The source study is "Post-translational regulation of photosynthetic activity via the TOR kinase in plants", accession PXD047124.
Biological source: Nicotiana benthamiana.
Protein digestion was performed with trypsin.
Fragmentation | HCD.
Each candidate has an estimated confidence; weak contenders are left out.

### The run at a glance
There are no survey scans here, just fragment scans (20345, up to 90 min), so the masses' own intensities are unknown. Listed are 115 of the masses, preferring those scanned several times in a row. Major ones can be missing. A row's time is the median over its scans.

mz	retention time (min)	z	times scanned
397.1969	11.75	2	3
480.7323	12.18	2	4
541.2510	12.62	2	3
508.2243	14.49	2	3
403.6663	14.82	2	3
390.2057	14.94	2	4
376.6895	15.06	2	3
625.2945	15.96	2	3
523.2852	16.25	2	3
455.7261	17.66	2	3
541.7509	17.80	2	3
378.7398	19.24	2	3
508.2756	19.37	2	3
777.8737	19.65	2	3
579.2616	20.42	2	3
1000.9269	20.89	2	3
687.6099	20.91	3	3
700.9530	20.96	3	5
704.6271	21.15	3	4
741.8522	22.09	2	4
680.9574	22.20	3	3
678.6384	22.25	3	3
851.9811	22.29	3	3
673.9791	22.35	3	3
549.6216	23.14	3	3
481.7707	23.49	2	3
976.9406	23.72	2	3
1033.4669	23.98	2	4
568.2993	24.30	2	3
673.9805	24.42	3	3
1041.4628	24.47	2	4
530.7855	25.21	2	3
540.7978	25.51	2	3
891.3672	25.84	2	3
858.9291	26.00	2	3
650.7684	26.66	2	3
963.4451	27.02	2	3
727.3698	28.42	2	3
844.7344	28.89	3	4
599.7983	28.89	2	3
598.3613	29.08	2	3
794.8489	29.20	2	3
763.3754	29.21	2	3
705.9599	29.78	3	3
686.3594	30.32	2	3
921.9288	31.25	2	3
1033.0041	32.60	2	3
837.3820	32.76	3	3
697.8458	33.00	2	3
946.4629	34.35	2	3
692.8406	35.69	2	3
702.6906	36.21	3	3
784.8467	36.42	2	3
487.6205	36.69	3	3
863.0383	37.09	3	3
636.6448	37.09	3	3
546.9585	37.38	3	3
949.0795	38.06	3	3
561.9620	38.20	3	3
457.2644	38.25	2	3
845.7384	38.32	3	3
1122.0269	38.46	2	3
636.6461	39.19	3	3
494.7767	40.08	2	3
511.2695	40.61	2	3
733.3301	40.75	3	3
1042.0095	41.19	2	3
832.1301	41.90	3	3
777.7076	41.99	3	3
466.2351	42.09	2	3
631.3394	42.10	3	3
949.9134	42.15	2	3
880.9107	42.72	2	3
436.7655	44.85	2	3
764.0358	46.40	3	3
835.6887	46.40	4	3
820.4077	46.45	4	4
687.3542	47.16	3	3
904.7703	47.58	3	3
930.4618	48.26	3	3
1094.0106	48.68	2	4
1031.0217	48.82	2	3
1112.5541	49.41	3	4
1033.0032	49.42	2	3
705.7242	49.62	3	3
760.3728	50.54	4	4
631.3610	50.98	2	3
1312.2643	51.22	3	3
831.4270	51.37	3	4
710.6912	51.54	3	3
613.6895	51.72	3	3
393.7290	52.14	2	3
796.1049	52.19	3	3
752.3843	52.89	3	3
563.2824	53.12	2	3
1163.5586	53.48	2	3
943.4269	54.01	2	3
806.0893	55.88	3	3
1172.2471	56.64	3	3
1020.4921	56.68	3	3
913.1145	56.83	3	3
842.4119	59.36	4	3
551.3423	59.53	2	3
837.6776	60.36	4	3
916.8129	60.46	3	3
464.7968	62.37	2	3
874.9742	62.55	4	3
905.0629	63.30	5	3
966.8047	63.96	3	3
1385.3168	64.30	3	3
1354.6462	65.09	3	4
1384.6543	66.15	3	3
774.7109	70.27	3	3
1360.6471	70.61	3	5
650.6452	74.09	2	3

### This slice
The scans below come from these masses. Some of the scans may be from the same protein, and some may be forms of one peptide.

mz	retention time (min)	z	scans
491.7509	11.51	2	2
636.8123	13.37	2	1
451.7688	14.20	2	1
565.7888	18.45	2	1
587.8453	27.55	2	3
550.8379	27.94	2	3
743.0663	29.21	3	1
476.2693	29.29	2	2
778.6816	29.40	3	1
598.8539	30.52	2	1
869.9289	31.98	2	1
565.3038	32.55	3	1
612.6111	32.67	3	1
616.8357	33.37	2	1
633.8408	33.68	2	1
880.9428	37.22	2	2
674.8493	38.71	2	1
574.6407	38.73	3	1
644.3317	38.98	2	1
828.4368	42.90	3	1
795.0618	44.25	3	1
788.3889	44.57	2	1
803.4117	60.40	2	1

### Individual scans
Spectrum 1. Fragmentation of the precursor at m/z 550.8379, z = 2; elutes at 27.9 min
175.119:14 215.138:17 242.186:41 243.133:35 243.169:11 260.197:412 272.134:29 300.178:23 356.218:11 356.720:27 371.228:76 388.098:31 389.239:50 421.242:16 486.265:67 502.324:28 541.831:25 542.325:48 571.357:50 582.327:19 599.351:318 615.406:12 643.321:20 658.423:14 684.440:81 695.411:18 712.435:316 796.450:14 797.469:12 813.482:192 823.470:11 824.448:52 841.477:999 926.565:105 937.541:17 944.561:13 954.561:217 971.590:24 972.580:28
Candidates:
#1 GGGVIKSIEIK (medium)
#2 LSRELELLK (very low)
From: Pollen-specific leucine-rich repeat extensin-like protein 1 (LOC104246969, A0A1U7YGX6, Nicotiana sylvestris), if the peptide is right
Matched peaks (top candidate): {"841.48": "b9", "260.20": "y2", "599.35": "b7", "712.44": "b8", "954.56": "b10", "813.48": "a9", "926.57": "a10", "684.44": "a8", "371.23": "y3-H2O", "824.45": "b9-NH3", "389.24": "y3", "571.36": "a7", "542.33": "prec-NH3^2", "242.19": "y2-H2O", "243.13": "IE internal", "502.32": "y4", "356.72": "b8^2", "541.83": "prec-H2O^2", "300.18": "b7^2", "582.33": "b7-NH3", "695.41": "b8-NH3", "937.54": "b10-NH3", "215.14": "IE-CO internal", "421.24": "b9^2", "823.47": "b9-H2O", "243.17": "y2-NH3", "356.22": "IEI internal"}

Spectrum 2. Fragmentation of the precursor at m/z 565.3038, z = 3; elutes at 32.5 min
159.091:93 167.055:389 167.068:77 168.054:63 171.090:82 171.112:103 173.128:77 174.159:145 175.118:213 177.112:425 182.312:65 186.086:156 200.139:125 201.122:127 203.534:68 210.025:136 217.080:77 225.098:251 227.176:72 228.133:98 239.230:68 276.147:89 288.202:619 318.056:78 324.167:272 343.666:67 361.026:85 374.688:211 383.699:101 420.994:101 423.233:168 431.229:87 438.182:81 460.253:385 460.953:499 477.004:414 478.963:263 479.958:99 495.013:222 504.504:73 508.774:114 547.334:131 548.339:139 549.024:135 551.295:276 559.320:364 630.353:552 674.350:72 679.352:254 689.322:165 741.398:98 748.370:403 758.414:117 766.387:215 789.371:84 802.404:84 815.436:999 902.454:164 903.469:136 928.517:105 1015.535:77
Candidates:
#1 SHVVQQSIGQAVGDLR (high)
From: Translocase of chloroplast 159, chloroplastic-like (LOC142161645, A0AC58TTH2, Nicotiana tabacum)
Matched peaks: {"815.44": "y8", "288.20": "y2", "630.35": "y6", "748.37": "b7-H2O", "460.25": "y4", "559.32": "y5", "551.30": "b5", "324.17": "b3", "679.35": "b6", "225.10": "b2", "766.39": "b7", "175.12": "y1", "374.69": "b7-H2O^2", "423.23": "b4", "186.09": "GQ internal", "201.12": "SI internal", "200.14": "VQ-CO internal", "758.41": "y7", "928.52": "y9", "171.11": "IG internal", "383.70": "b7^2", "741.40": "y7-NH3", "228.13": "VQ internal", "276.15": "b5^2", "431.23": "b8-H2O^2", "1015.54": "y10", "173.13": "SI-CO internal"}

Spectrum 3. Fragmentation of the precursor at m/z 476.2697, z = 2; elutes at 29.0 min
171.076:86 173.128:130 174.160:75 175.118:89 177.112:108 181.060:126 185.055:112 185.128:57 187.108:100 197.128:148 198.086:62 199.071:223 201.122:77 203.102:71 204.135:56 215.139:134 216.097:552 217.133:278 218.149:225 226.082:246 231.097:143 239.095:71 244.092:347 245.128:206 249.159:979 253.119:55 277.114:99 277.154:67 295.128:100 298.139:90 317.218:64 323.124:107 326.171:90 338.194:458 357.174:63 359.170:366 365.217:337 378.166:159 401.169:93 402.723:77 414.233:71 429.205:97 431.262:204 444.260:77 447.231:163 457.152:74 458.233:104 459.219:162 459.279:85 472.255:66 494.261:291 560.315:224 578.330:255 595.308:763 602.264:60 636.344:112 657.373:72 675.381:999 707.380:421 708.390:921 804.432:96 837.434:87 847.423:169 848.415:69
Candidates:
#1 YIPFNLGK (high)
From: Protein RER1 (LOC104210196, A0A1U7USY6, Nicotiana sylvestris)
Matched peaks: {"675.38": "y6", "249.16": "a2", "338.19": "y6^2", "359.17": "PFN internal", "578.33": "y5", "431.26": "y4", "187.11": "y2-NH3", "414.23": "y4-NH3", "277.15": "b2", "472.26": "IPFN internal", "317.22": "y3", "204.14": "y2"}

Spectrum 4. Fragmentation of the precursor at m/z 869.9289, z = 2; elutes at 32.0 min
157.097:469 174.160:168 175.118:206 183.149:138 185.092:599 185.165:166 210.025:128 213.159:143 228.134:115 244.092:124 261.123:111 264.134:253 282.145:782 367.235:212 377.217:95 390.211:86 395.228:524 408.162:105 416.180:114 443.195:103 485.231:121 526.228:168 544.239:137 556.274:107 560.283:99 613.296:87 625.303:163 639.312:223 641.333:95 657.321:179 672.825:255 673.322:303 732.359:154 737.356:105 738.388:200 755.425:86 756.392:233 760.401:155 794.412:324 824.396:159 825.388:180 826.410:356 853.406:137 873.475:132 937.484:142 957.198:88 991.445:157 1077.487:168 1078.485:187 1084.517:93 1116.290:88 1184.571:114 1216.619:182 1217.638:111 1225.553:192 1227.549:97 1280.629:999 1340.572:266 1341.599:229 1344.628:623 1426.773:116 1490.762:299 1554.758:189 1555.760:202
Candidates:
#1 SPPLPYM[Oxidation]LSSM[Oxidation]LQSR (high)
From: Translocase of chloroplast 159, chloroplastic-like (LOC142161645, A0AC58TTH2, Nicotiana tabacum)
Matched peaks: {"1280.63": "y11-CH4SO", "282.15": "b3", "1344.63": "y11", "185.09": "b2", "395.23": "b4", "157.10": "a2", "826.41": "y14^2", "794.41": "y14-CH4SO^2", "673.32": "y11^2 isotope", "1490.76": "y13-CH4SO", "672.83": "y11^2", "264.13": "b3-H2O", "367.24": "a4", "175.12": "y1", "1555.76": "y13 isotope", "1554.76": "y13", "824.40": "y7", "937.48": "y8", "873.48": "y8-CH4SO", "737.36": "y6", "377.22": "b4-H2O", "1084.52": "y9", "390.21": "y3"}

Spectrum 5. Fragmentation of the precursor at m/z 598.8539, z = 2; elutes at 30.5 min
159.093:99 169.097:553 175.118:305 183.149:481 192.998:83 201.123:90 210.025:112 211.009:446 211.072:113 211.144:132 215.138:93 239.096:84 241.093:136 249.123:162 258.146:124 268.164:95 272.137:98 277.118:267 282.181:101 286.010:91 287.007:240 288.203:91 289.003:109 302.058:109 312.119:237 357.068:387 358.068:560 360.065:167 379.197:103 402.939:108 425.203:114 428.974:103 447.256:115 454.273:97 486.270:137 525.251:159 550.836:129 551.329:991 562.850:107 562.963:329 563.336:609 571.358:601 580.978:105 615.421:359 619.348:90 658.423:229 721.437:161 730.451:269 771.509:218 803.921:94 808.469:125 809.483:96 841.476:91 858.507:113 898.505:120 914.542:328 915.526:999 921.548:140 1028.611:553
Candidates:
#1 APLGQN[Deamidated]TLLLR (fairly high)
From: 60S ribosomal protein L18-2-like (LOC104223056, A0A1U7W267, Nicotiana sylvestris)
Matched peaks: {"915.53": "y8", "563.34": "y10^2", "169.10": "b2", "1028.61": "y9", "615.42": "y5", "175.12": "y1", "730.45": "y6", "898.51": "y8-NH3", "858.51": "y7", "282.18": "b3", "268.16": "PLG internal", "288.20": "y2", "841.48": "y7-NH3"}

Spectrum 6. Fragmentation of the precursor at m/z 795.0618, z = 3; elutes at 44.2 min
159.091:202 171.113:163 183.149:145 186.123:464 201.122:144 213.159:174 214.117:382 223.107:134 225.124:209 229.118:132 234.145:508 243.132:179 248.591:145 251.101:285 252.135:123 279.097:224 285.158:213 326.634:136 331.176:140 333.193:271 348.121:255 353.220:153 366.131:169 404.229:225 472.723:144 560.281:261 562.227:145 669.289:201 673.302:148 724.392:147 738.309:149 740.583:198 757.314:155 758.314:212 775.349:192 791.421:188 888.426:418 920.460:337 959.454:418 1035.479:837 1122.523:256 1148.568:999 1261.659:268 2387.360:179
Candidates:
#1 NVAAGM[Oxidation]TGGLAYILDEDDTLISK (high)
From: glutamate synthase (ferredoxin) (LOC104241431, A0A1U7Y601, Nicotiana sylvestris)
Matched peaks: {"1148.57": "y10", "1035.48": "y9", "234.15": "y2", "186.12": "a2", "888.43": "b10", "959.45": "b11", "214.12": "b2", "920.46": "y8", "1261.66": "y11", "1122.52": "b12", "285.16": "b3", "758.31": "b9-NH3", "775.35": "b9", "791.42": "y7", "171.11": "VA internal", "201.12": "IS internal", "229.12": "LD internal"}

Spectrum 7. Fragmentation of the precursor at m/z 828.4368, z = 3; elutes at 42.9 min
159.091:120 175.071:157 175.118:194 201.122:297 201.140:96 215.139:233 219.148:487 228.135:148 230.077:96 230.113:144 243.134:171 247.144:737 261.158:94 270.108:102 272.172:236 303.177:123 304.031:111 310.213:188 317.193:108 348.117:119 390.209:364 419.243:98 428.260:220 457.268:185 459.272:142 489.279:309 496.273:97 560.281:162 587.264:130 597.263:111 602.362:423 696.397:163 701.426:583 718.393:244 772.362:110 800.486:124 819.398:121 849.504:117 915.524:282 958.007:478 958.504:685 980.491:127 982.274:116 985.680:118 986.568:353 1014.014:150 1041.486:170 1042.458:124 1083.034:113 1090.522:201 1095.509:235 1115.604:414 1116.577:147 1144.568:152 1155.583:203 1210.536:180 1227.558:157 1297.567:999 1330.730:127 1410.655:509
Candidates:
#1 LTLEPAAGGDQTTLEADVVLVSAGR (high)
From: Dihydrolipoyl dehydrogenase (LOC104240233, A0A1U7XQY7, Nicotiana sylvestris)
Matched peaks: {"701.43": "y7", "602.36": "y6", "1115.60": "y11", "390.21": "y4", "986.57": "y10", "489.28": "y5", "915.52": "y9", "215.14": "b2", "175.12": "y1", "310.21": "b3-H2O", "457.27": "b4", "696.40": "b7", "1014.01": "y21^2", "800.49": "y8", "303.18": "y3", "230.08": "GGD internal"}

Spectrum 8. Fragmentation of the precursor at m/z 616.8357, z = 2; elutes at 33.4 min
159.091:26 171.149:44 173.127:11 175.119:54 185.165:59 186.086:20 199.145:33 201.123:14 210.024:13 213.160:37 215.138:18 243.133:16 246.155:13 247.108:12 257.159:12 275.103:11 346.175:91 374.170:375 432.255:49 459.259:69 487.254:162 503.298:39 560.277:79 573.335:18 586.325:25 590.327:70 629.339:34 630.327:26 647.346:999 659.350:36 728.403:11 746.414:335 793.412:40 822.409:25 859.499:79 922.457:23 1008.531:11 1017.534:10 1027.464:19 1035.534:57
Candidates:
#1 [Gln->pyro-Glu]-QYVLVGSAGTVR (high)
From: a variant or close relative of Translocase of chloroplast 159, chloroplastic-like (LOC142161645, A0AC58TTH2, Nicotiana tabacum)
Matched peaks: {"647.35": "y7", "374.17": "b3", "746.41": "y8", "487.25": "b4", "346.18": "a3", "859.50": "y9", "590.33": "y6", "459.26": "a4", "185.17": "VL-CO internal", "175.12": "y1", "432.26": "y4", "503.30": "y5", "213.16": "VL internal", "629.34": "y7-H2O", "586.33": "b5", "201.12": "TV internal", "257.16": "y2-NH3", "247.11": "a2", "275.10": "b2", "173.13": "TV-CO internal", "728.40": "y8-H2O"}

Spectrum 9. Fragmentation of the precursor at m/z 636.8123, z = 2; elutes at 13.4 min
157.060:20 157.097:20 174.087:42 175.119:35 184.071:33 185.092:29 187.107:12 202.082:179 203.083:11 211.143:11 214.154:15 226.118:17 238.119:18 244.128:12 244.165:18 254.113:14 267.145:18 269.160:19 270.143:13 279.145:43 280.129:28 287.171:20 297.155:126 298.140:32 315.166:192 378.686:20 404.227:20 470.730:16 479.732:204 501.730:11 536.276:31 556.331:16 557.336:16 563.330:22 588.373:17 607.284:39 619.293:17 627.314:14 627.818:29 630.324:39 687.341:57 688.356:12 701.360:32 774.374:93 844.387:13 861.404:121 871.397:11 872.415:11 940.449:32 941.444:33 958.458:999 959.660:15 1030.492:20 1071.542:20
Candidates:
#1 NSLPSSGPETQR (high)
From: Syntaxin-52-like (LOC104224075, A0A1U7W9Q4, Nicotiana sylvestris)
Matched peaks: {"958.46": "y9", "479.73": "y9^2", "315.17": "b3", "202.08": "b2", "297.16": "b3-H2O", "861.40": "y8", "774.37": "y7", "687.34": "y6", "174.09": "a2", "630.32": "y5", "175.12": "y1", "184.07": "b2-H2O", "941.44": "y9-H2O isotope", "298.14": "b3-NH3", "940.45": "y9-H2O", "536.28": "y10^2", "185.09": "PS internal", "378.69": "y7-H2O^2", "404.23": "y3", "157.10": "PS-CO internal", "287.17": "a3", "1071.54": "y10", "470.73": "y9-H2O^2", "844.39": "y8-NH3", "203.08": "b2 isotope", "211.14": "LP internal"}

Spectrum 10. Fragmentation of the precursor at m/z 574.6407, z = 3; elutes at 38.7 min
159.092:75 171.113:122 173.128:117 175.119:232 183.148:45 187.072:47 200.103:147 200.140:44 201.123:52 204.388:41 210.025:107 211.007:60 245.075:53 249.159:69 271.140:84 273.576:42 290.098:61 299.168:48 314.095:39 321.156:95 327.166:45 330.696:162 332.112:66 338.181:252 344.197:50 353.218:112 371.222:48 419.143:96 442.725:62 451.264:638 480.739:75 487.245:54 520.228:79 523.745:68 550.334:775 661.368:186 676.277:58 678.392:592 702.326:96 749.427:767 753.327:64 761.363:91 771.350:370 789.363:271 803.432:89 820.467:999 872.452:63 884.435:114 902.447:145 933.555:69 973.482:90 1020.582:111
Candidates:
#1 LGLSSDESIAAQVLYR (high)
From: a variant or close relative of Translocase of chloroplast 159, chloroplastic-like (LOC142161645, A0AC58TTH2, Nicotiana tabacum)
Matched peaks: {"820.47": "y7", "550.33": "y4", "749.43": "y6", "451.26": "y3", "678.39": "y5", "771.35": "b8-H2O", "789.36": "b8", "338.18": "y2", "175.12": "y1", "661.37": "y5-NH3", "200.10": "AQ internal", "902.45": "b9", "171.11": "b2", "173.13": "LS-CO internal", "884.44": "b9-H2O", "353.22": "b4-H2O", "1020.58": "y9", "419.14": "SSDE internal", "702.33": "b7", "321.16": "y2-NH3", "761.36": "a8", "973.48": "b10", "803.43": "y7-NH3", "271.14": "AAQ internal", "933.56": "y8", "290.10": "SSD internal", "245.08": "DE internal", "201.12": "LS internal", "371.22": "b4"}

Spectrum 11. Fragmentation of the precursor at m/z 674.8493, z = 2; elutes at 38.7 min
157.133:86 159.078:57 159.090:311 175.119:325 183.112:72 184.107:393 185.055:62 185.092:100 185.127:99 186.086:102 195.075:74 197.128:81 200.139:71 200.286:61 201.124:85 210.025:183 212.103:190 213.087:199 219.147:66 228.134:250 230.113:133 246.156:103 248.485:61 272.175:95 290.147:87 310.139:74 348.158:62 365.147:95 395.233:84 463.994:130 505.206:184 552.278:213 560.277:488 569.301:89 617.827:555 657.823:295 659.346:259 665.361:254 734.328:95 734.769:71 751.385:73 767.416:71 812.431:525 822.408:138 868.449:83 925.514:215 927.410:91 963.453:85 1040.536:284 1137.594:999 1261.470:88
Candidates:
#1 NPPDIFLYVDR (high)
From: Translocase of chloroplast 159, chloroplastic-like (LOC142161645, A0AC58TTH2, Nicotiana tabacum)
Matched peaks: {"1137.59": "y9", "617.83": "y10^2", "812.43": "y6", "184.11": "a2", "175.12": "y1", "1040.54": "y8", "665.36": "y5", "925.51": "y7", "552.28": "y4", "213.09": "PD internal", "212.10": "b2", "185.09": "PD-CO internal", "569.30": "y9^2", "290.15": "y2", "310.14": "PPD internal", "195.08": "b2-NH3"}

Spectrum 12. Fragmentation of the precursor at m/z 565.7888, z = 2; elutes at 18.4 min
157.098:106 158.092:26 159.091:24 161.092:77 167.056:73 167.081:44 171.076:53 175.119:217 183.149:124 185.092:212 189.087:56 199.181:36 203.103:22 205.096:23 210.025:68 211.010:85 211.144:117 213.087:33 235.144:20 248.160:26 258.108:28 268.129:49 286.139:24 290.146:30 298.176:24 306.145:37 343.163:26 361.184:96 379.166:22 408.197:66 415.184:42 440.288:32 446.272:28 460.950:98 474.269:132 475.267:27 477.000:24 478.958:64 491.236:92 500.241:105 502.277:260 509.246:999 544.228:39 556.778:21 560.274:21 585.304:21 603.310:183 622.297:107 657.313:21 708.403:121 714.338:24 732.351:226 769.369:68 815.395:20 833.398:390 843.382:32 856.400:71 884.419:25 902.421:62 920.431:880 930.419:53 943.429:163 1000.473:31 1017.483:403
Candidates:
#1 IPSTEEIADR (high)
From: 5-methyltetrahydropteroyltriglutamate--homocysteine S-methyltransferase (LOC104249971, A0A1U7YNZ6, Nicotiana sylvestris)
Matched peaks: {"509.25": "y9^2", "920.43": "y8", "1017.48": "y9", "833.40": "y7", "732.35": "y6", "175.12": "y1", "185.09": "PS internal", "603.31": "y5", "474.27": "y4", "183.15": "a2", "211.14": "b2", "157.10": "PS-CO internal", "500.24": "y9-H2O^2", "361.18": "y3", "408.20": "y7-H2O^2", "902.42": "y8-H2O", "268.13": "PST-H2O internal", "167.08": "PS-H2O internal", "415.18": "PSTE internal", "544.23": "PSTEE internal", "1000.47": "y9-NH3", "290.15": "y2", "158.09": "y1-NH3", "298.18": "b3", "286.14": "PST internal", "714.34": "y6-H2O", "556.78": "prec-H2O^2", "585.30": "y5-H2O", "657.31": "b6", "815.40": "y7-H2O"}
Probably co-isolated: STSSFSC[Carbamidomethyl]LSR (2+, m/z 566.26): b2 189.09, y5 622.30, y6 769.37, y7 856.40, y8 943.43

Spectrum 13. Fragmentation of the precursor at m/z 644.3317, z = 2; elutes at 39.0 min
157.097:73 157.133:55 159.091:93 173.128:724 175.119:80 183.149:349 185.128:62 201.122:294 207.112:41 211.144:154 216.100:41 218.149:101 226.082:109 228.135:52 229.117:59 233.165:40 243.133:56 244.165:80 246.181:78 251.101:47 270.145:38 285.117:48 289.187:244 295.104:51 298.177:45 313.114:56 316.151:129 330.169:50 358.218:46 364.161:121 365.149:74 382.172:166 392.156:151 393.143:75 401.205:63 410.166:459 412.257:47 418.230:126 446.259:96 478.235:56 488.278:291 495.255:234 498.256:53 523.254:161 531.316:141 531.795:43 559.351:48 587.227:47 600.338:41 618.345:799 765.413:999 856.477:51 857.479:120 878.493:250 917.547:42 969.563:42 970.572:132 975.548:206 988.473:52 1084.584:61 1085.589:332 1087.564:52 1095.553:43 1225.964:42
Candidates:
#1 [Gln->pyro-Glu]-QNSPLFSLEAAK (high)
From: Translocase of chloroplast 159, chloroplastic-like (LOC142161645, A0AC58TTH2, Nicotiana tabacum)
Matched peaks: {"765.41": "y7", "618.35": "y6", "410.17": "b4", "183.15": "PL-CO internal", "201.12": "y2-NH3", "488.28": "y9^2", "878.49": "y8", "289.19": "y3", "495.26": "a5", "975.55": "y9", "382.17": "a4", "523.25": "b5", "211.14": "PL internal", "392.16": "b4-H2O", "531.32": "y5", "418.23": "y4", "226.08": "b2", "218.15": "y2", "393.14": "b4-NH3", "401.21": "y4-NH3", "243.13": "LE internal", "313.11": "b3", "295.10": "b3-H2O", "285.12": "a3", "298.18": "SPL internal", "531.80": "y10^2", "600.34": "y6-H2O"}

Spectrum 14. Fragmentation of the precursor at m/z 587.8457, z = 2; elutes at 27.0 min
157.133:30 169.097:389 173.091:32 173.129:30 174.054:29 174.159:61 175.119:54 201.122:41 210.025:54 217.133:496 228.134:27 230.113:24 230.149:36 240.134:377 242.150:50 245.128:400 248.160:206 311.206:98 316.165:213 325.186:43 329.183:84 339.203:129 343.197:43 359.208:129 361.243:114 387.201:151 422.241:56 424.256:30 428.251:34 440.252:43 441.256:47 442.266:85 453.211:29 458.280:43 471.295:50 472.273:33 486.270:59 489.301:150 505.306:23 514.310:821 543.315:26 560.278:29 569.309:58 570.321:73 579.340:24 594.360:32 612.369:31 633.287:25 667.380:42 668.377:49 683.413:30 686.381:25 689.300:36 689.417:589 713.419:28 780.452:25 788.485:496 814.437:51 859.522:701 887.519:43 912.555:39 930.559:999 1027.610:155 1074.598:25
Candidates:
#1 FPAAVTVQITK (high)
From: Translocase of chloroplast 159, chloroplastic-like (LOC142161645, A0AC58TTH2, Nicotiana tabacum)
Matched peaks: {"930.56": "y9", "514.31": "y10^2", "859.52": "y8", "689.42": "y6", "217.13": "a2", "788.49": "y7", "245.13": "b2", "169.10": "PA internal", "240.13": "PAA internal", "316.17": "b3", "248.16": "y2", "1027.61": "y10", "387.20": "b4", "489.30": "y4", "339.20": "PAAV internal", "359.21": "a4", "361.24": "y3", "442.27": "TVQI internal", "329.18": "TVQ internal", "486.27": "b5", "569.31": "b6-H2O", "814.44": "b8", "242.15": "QI internal", "471.30": "y4-H2O", "668.38": "b7-H2O", "440.25": "PAAVT internal", "325.19": "QIT-H2O internal", "343.20": "QIT internal", "201.12": "VT internal", "912.56": "y9-H2O", "230.15": "y2-H2O", "428.25": "VTVQ internal", "472.27": "y4-NH3", "173.13": "VT-CO internal", "228.13": "VQ internal", "686.38": "b7", "505.31": "y10-H2O^2"}

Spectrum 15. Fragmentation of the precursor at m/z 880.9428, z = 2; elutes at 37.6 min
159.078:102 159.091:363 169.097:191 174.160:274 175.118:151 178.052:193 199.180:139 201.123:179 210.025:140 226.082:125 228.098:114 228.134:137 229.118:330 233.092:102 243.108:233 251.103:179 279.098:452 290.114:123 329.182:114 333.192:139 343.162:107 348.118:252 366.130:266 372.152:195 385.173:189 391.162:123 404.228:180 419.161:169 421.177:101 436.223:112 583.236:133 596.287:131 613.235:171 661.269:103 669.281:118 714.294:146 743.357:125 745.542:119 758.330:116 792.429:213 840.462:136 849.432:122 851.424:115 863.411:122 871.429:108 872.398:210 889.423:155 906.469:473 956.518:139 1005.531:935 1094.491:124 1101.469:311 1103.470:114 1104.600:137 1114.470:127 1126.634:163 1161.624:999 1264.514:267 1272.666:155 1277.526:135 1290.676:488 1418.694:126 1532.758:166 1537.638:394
Candidates:
#1 VENQEGVVNFDEILR (high)
From: Pyruvate kinase (LOC104225052, A0A1U7WKB6, Nicotiana sylvestris)
Matched peaks: {"1161.62": "y10", "1005.53": "y8", "1290.68": "y11", "906.47": "y7", "229.12": "b2", "792.43": "y6", "372.15": "ENQ internal", "201.12": "a2", "1532.76": "y13", "1272.67": "y11-H2O", "175.12": "y1", "1104.60": "y9", "583.24": "b5-NH3", "343.16": "b3"}

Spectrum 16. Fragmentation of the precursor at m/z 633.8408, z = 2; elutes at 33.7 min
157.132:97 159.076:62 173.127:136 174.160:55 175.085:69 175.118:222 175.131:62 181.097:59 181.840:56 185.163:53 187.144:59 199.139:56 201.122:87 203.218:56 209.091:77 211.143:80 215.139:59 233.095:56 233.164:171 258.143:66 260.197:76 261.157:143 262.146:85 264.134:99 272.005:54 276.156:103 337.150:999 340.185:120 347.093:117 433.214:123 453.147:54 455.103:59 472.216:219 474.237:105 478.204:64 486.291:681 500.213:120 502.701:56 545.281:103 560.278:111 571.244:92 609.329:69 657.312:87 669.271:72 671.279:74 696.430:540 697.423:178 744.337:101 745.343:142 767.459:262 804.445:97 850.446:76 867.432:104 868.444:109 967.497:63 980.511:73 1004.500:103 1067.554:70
Candidates:
#1 [Gln->pyro-Glu]-QPQYAPLPIEK (high)
From: ATP synthase subunit alpha (atp1, Q5M9V4, Nicotiana tabacum)
Matched peaks: {"337.15": "b3", "486.29": "y4", "696.43": "y6", "767.46": "y7", "472.22": "a4", "340.19": "PIE internal", "500.21": "b4", "276.16": "y2", "571.24": "b5", "211.14": "PL internal", "209.09": "b2", "258.14": "y2-H2O", "181.10": "a2"}

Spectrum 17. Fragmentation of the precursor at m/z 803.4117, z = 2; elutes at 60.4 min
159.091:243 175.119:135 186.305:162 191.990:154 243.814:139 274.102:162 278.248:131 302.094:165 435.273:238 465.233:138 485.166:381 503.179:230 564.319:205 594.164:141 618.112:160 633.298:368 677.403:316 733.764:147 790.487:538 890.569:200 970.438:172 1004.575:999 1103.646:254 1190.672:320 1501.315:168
Candidates:
#1 [Acetyl]-GDSNSVDVILEFLR (high)
From: Uncharacterized protein LOC107799464 isoform X1 (LOC107799464, A0A1S4ANN0, Nicotiana tabacum)
Matched peaks: {"1004.58": "y8", "790.49": "y6", "485.17": "b5-H2O", "1190.67": "y10", "677.40": "y5", "1103.65": "y9", "435.27": "y3", "503.18": "b5", "564.32": "y4", "302.09": "b3", "274.10": "a3", "175.12": "y1"}

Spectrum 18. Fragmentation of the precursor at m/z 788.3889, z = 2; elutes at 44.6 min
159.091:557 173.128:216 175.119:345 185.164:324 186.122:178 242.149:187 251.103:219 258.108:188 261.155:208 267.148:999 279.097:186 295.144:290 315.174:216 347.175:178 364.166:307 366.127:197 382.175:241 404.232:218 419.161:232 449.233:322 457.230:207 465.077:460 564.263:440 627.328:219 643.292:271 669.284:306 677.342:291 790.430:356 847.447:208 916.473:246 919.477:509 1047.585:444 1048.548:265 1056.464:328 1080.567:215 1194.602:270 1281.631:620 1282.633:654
Candidates:
#1 FFSFQEILDSTNK (high)
From: Receptor-like protein kinase THESEUS 1 (LOC104212234, A0A1U7V457, Nicotiana sylvestris)
Matched peaks: {"267.15": "a2", "1282.63": "y11 isotope", "1281.63": "y11", "919.48": "y8", "564.26": "y5", "790.43": "y7", "449.23": "y4", "364.17": "b3-H2O", "677.34": "y6", "295.14": "b2", "1194.60": "y10", "382.18": "b3", "261.16": "y2", "258.11": "QE internal"}

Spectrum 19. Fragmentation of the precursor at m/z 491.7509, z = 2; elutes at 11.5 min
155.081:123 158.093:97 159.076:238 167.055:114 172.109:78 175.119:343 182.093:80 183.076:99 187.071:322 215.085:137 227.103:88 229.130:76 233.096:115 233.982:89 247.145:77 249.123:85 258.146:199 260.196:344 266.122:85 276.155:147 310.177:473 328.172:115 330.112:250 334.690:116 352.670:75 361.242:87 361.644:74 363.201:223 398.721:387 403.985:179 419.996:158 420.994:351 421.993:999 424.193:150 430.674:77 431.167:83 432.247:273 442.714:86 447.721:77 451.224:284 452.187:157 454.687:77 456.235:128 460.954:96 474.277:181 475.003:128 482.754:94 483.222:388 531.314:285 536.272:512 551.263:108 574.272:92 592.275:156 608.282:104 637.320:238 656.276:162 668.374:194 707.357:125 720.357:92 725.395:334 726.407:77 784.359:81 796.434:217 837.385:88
Candidates:
#1 ADAGHVGVEK (high)
From: Chloroplast stem-loop binding protein of 41 kDa a, chloroplastic (LOC104242851, A0A1U7YBU4, Nicotiana sylvestris)
Matched peaks: {"398.72": "y8^2", "725.40": "y7", "187.07": "b2", "531.31": "y5", "432.25": "y4", "159.08": "a2", "363.20": "y7^2", "796.43": "y8", "258.15": "y2-H2O", "668.37": "y6", "452.19": "b5", "424.19": "a5", "276.16": "y2", "456.24": "y9^2", "707.36": "b8", "334.69": "y6^2", "551.26": "b6", "608.28": "b7", "482.75": "prec-H2O^2", "447.72": "y9-NH3^2"}

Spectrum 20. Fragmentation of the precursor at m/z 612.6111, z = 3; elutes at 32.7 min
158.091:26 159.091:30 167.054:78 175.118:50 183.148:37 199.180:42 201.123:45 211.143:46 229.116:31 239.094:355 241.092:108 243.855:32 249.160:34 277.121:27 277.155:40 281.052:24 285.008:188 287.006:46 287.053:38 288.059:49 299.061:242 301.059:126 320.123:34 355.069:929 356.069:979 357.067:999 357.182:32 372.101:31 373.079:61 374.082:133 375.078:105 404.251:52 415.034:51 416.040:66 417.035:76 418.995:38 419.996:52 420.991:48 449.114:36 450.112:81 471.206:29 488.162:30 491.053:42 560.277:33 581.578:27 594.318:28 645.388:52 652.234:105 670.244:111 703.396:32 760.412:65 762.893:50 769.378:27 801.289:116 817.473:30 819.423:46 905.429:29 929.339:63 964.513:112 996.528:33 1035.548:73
Candidates:
#1 HGDN[Deamidated]GSTMAGFDIQSIGK (medium)
From: Translocase of chloroplast 159, chloroplastic-like (LOC142161645, A0AC58TTH2, Nicotiana tabacum), if the peptide is right
Matched peaks: {"801.29": "b8", "964.51": "y9", "670.24": "b7", "652.23": "b7-H2O", "1035.55": "y10", "760.41": "y7", "929.34": "b10", "645.39": "y6", "404.25": "y4"}

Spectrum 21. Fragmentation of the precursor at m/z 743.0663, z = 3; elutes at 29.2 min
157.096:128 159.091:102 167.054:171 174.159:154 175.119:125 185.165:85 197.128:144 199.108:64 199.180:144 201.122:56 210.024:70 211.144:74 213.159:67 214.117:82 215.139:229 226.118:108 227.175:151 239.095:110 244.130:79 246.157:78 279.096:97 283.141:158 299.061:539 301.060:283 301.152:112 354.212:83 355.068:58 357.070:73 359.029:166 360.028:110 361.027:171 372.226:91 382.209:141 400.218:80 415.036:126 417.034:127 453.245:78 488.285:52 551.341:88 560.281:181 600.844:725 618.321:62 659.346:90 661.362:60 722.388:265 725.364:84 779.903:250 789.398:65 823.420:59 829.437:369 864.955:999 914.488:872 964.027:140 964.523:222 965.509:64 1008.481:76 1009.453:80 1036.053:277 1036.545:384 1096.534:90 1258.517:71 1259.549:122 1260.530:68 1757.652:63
Candidates:
#1 GVGSVVAVDQDPNTRYPVVVR (high)
From: Photosystem I reaction center subunit IV B, chloroplastic (PSAEB, Q41229, Nicotiana sylvestris)
Matched peaks: {"864.96": "y15^2", "914.49": "y16^2", "600.84": "y10^2", "829.44": "y14^2", "1036.05": "y19^2", "722.39": "y12^2", "779.90": "y13^2", "964.52": "y17^2 isotope", "283.14": "b4-H2O", "197.13": "PV internal", "382.21": "b5-H2O", "964.03": "y17^2", "157.10": "b2", "175.12": "y1", "301.15": "b4", "226.12": "VGS-H2O internal", "372.23": "a5", "214.12": "b3", "400.22": "b5", "244.13": "VGS internal"}

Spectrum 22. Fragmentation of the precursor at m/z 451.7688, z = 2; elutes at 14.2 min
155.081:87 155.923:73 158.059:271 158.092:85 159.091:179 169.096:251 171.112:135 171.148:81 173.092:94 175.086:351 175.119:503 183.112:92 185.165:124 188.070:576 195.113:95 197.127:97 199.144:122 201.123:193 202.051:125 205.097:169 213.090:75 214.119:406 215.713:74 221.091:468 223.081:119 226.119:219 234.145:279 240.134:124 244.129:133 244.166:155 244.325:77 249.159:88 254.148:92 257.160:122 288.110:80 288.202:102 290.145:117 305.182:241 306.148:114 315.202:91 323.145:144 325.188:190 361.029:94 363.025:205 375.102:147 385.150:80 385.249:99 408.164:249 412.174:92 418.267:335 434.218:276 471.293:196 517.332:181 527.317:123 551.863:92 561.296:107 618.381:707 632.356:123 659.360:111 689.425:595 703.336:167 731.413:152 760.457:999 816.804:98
Candidates:
#1 AAAATVLASK (high)
From: Uncharacterized protein At2g24330-like (LOC104215795, A0A1U7VGI1, Nicotiana sylvestris)
Matched peaks: {"760.46": "y8", "618.38": "y6", "689.43": "y7", "214.12": "b3", "418.27": "y4", "234.15": "y2", "305.18": "y3", "226.12": "AAT-H2O internal", "517.33": "y5", "244.13": "AAT internal"}

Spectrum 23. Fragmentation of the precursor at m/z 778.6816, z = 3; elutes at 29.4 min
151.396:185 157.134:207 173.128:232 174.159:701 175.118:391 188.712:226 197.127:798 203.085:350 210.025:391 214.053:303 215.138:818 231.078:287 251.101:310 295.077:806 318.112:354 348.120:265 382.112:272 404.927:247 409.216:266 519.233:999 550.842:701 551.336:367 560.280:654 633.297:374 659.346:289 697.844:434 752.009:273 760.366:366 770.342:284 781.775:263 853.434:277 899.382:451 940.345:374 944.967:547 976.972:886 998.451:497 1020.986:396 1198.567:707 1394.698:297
Candidates:
#1 M[Dioxidation]MSPSLM[Oxidation]NPVSLVENHPSC[Carbamidomethyl]R (very low)
#2 MM[Dioxidation]SPSLM[Oxidation]NPVSLVENHPSC[Carbamidomethyl]R (very low)
From: Translocase of chloroplast 159, chloroplastic-like (LOC142161645, A0AC58TTH2, Nicotiana tabacum), if the peptide is right
Matched peaks (top candidate): {"519.23": "y4", "976.97": "y17^2", "295.08": "b2", "197.13": "PV internal", "1198.57": "y10", "944.97": "y17-CH4SO^2", "998.45": "y8", "899.38": "y7", "697.84": "y12^2", "175.12": "y1", "940.35": "b8", "203.09": "y3-NH3^2", "1394.70": "y12", "770.34": "y6", "382.11": "b3"}

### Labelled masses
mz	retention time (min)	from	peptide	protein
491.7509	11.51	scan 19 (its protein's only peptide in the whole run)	ADAGHVGVEK	Chloroplast stem-loop binding protein of 41 kDa a, chloroplastic (A0A1U7YBU4) (rests on one peptide)
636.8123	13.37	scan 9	NSLPSSGPETQR	Syntaxin-52-like (A0A1U7W9Q4)
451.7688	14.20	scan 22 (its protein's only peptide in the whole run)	AAAATVLASK	Uncharacterized protein At2g24330-like (A0A1U7VGI1) (rests on one peptide)
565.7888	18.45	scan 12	IPSTEEIADR	5-methyltetrahydropteroyltriglutamate--homocysteine S-methyltransferase (A0A1U7YNZ6)
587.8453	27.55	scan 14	FPAAVTVQITK	Translocase of chloroplast 159, chloroplastic-like (A0AC58TTH2)
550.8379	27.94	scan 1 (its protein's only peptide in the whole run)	GGGVIKSIEIK (uncertain)	Pollen-specific leucine-rich repeat extensin-like protein 1 (A0A1U7YGX6), if the peptide is right (rests on one peptide)
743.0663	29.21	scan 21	GVGSVVAVDQDPNTRYPVVVR	PSAEB
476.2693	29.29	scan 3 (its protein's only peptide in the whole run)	YIPFNLGK	Protein RER1 (A0A1U7USY6) (rests on one peptide)
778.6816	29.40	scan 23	M[Dioxidation]MSPSLM[Oxidation]NPVSLVENHPSC[Carbamidomethyl]R (only a guess)	Translocase of chloroplast 159, chloroplastic-like (A0AC58TTH2), if the peptide is right
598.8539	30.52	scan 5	APLGQN[Deamidated]TLLLR	60S ribosomal protein L18-2-like (A0A1U7W267)
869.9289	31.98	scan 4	SPPLPYM[Oxidation]LSSM[Oxidation]LQSR	Translocase of chloroplast 159, chloroplastic-like (A0AC58TTH2)
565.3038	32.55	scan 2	SHVVQQSIGQAVGDLR	Translocase of chloroplast 159, chloroplastic-like (A0AC58TTH2)
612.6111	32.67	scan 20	HGDN[Deamidated]GSTMAGFDIQSIGK (uncertain)	Translocase of chloroplast 159, chloroplastic-like (A0AC58TTH2), if the peptide is right
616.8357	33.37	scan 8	[Gln->pyro-Glu]-QYVLVGSAGTVR	a variant or close relative of Translocase of chloroplast 159, chloroplastic-like (A0AC58TTH2)
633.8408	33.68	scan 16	[Gln->pyro-Glu]-QPQYAPLPIEK	atp1
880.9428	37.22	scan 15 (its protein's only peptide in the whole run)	VENQEGVVNFDEILR	Pyruvate kinase (A0A1U7WKB6) (rests on one peptide)
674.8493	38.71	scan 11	NPPDIFLYVDR	Translocase of chloroplast 159, chloroplastic-like (A0AC58TTH2)
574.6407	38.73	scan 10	LGLSSDESIAAQVLYR	a variant or close relative of Translocase of chloroplast 159, chloroplastic-like (A0AC58TTH2)
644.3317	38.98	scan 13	[Gln->pyro-Glu]-QNSPLFSLEAAK	Translocase of chloroplast 159, chloroplastic-like (A0AC58TTH2)
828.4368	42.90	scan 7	LTLEPAAGGDQTTLEADVVLVSAGR	Dihydrolipoyl dehydrogenase (A0A1U7XQY7)
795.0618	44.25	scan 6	NVAAGM[Oxidation]TGGLAYILDEDDTLISK	glutamate synthase (ferredoxin) (A0A1U7Y601)
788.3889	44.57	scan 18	FFSFQEILDSTNK	Receptor-like protein kinase THESEUS 1 (A0A1U7V457)
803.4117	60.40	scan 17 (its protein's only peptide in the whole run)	[Acetyl]-GDSNSVDVILEFLR	Uncharacterized protein LOC107799464 isoform X1 (A0A1S4ANN0) (rests on one peptide)

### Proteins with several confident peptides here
- Scans 2, 4, 8, 10, 11, 13 and 14: 7 peptides of Translocase of chloroplast 159, chloroplastic-like (LOC142161645, A0AC58TTH2, Nicotiana tabacum) or of its close relatives. Scans 20 and 23 may belong here too.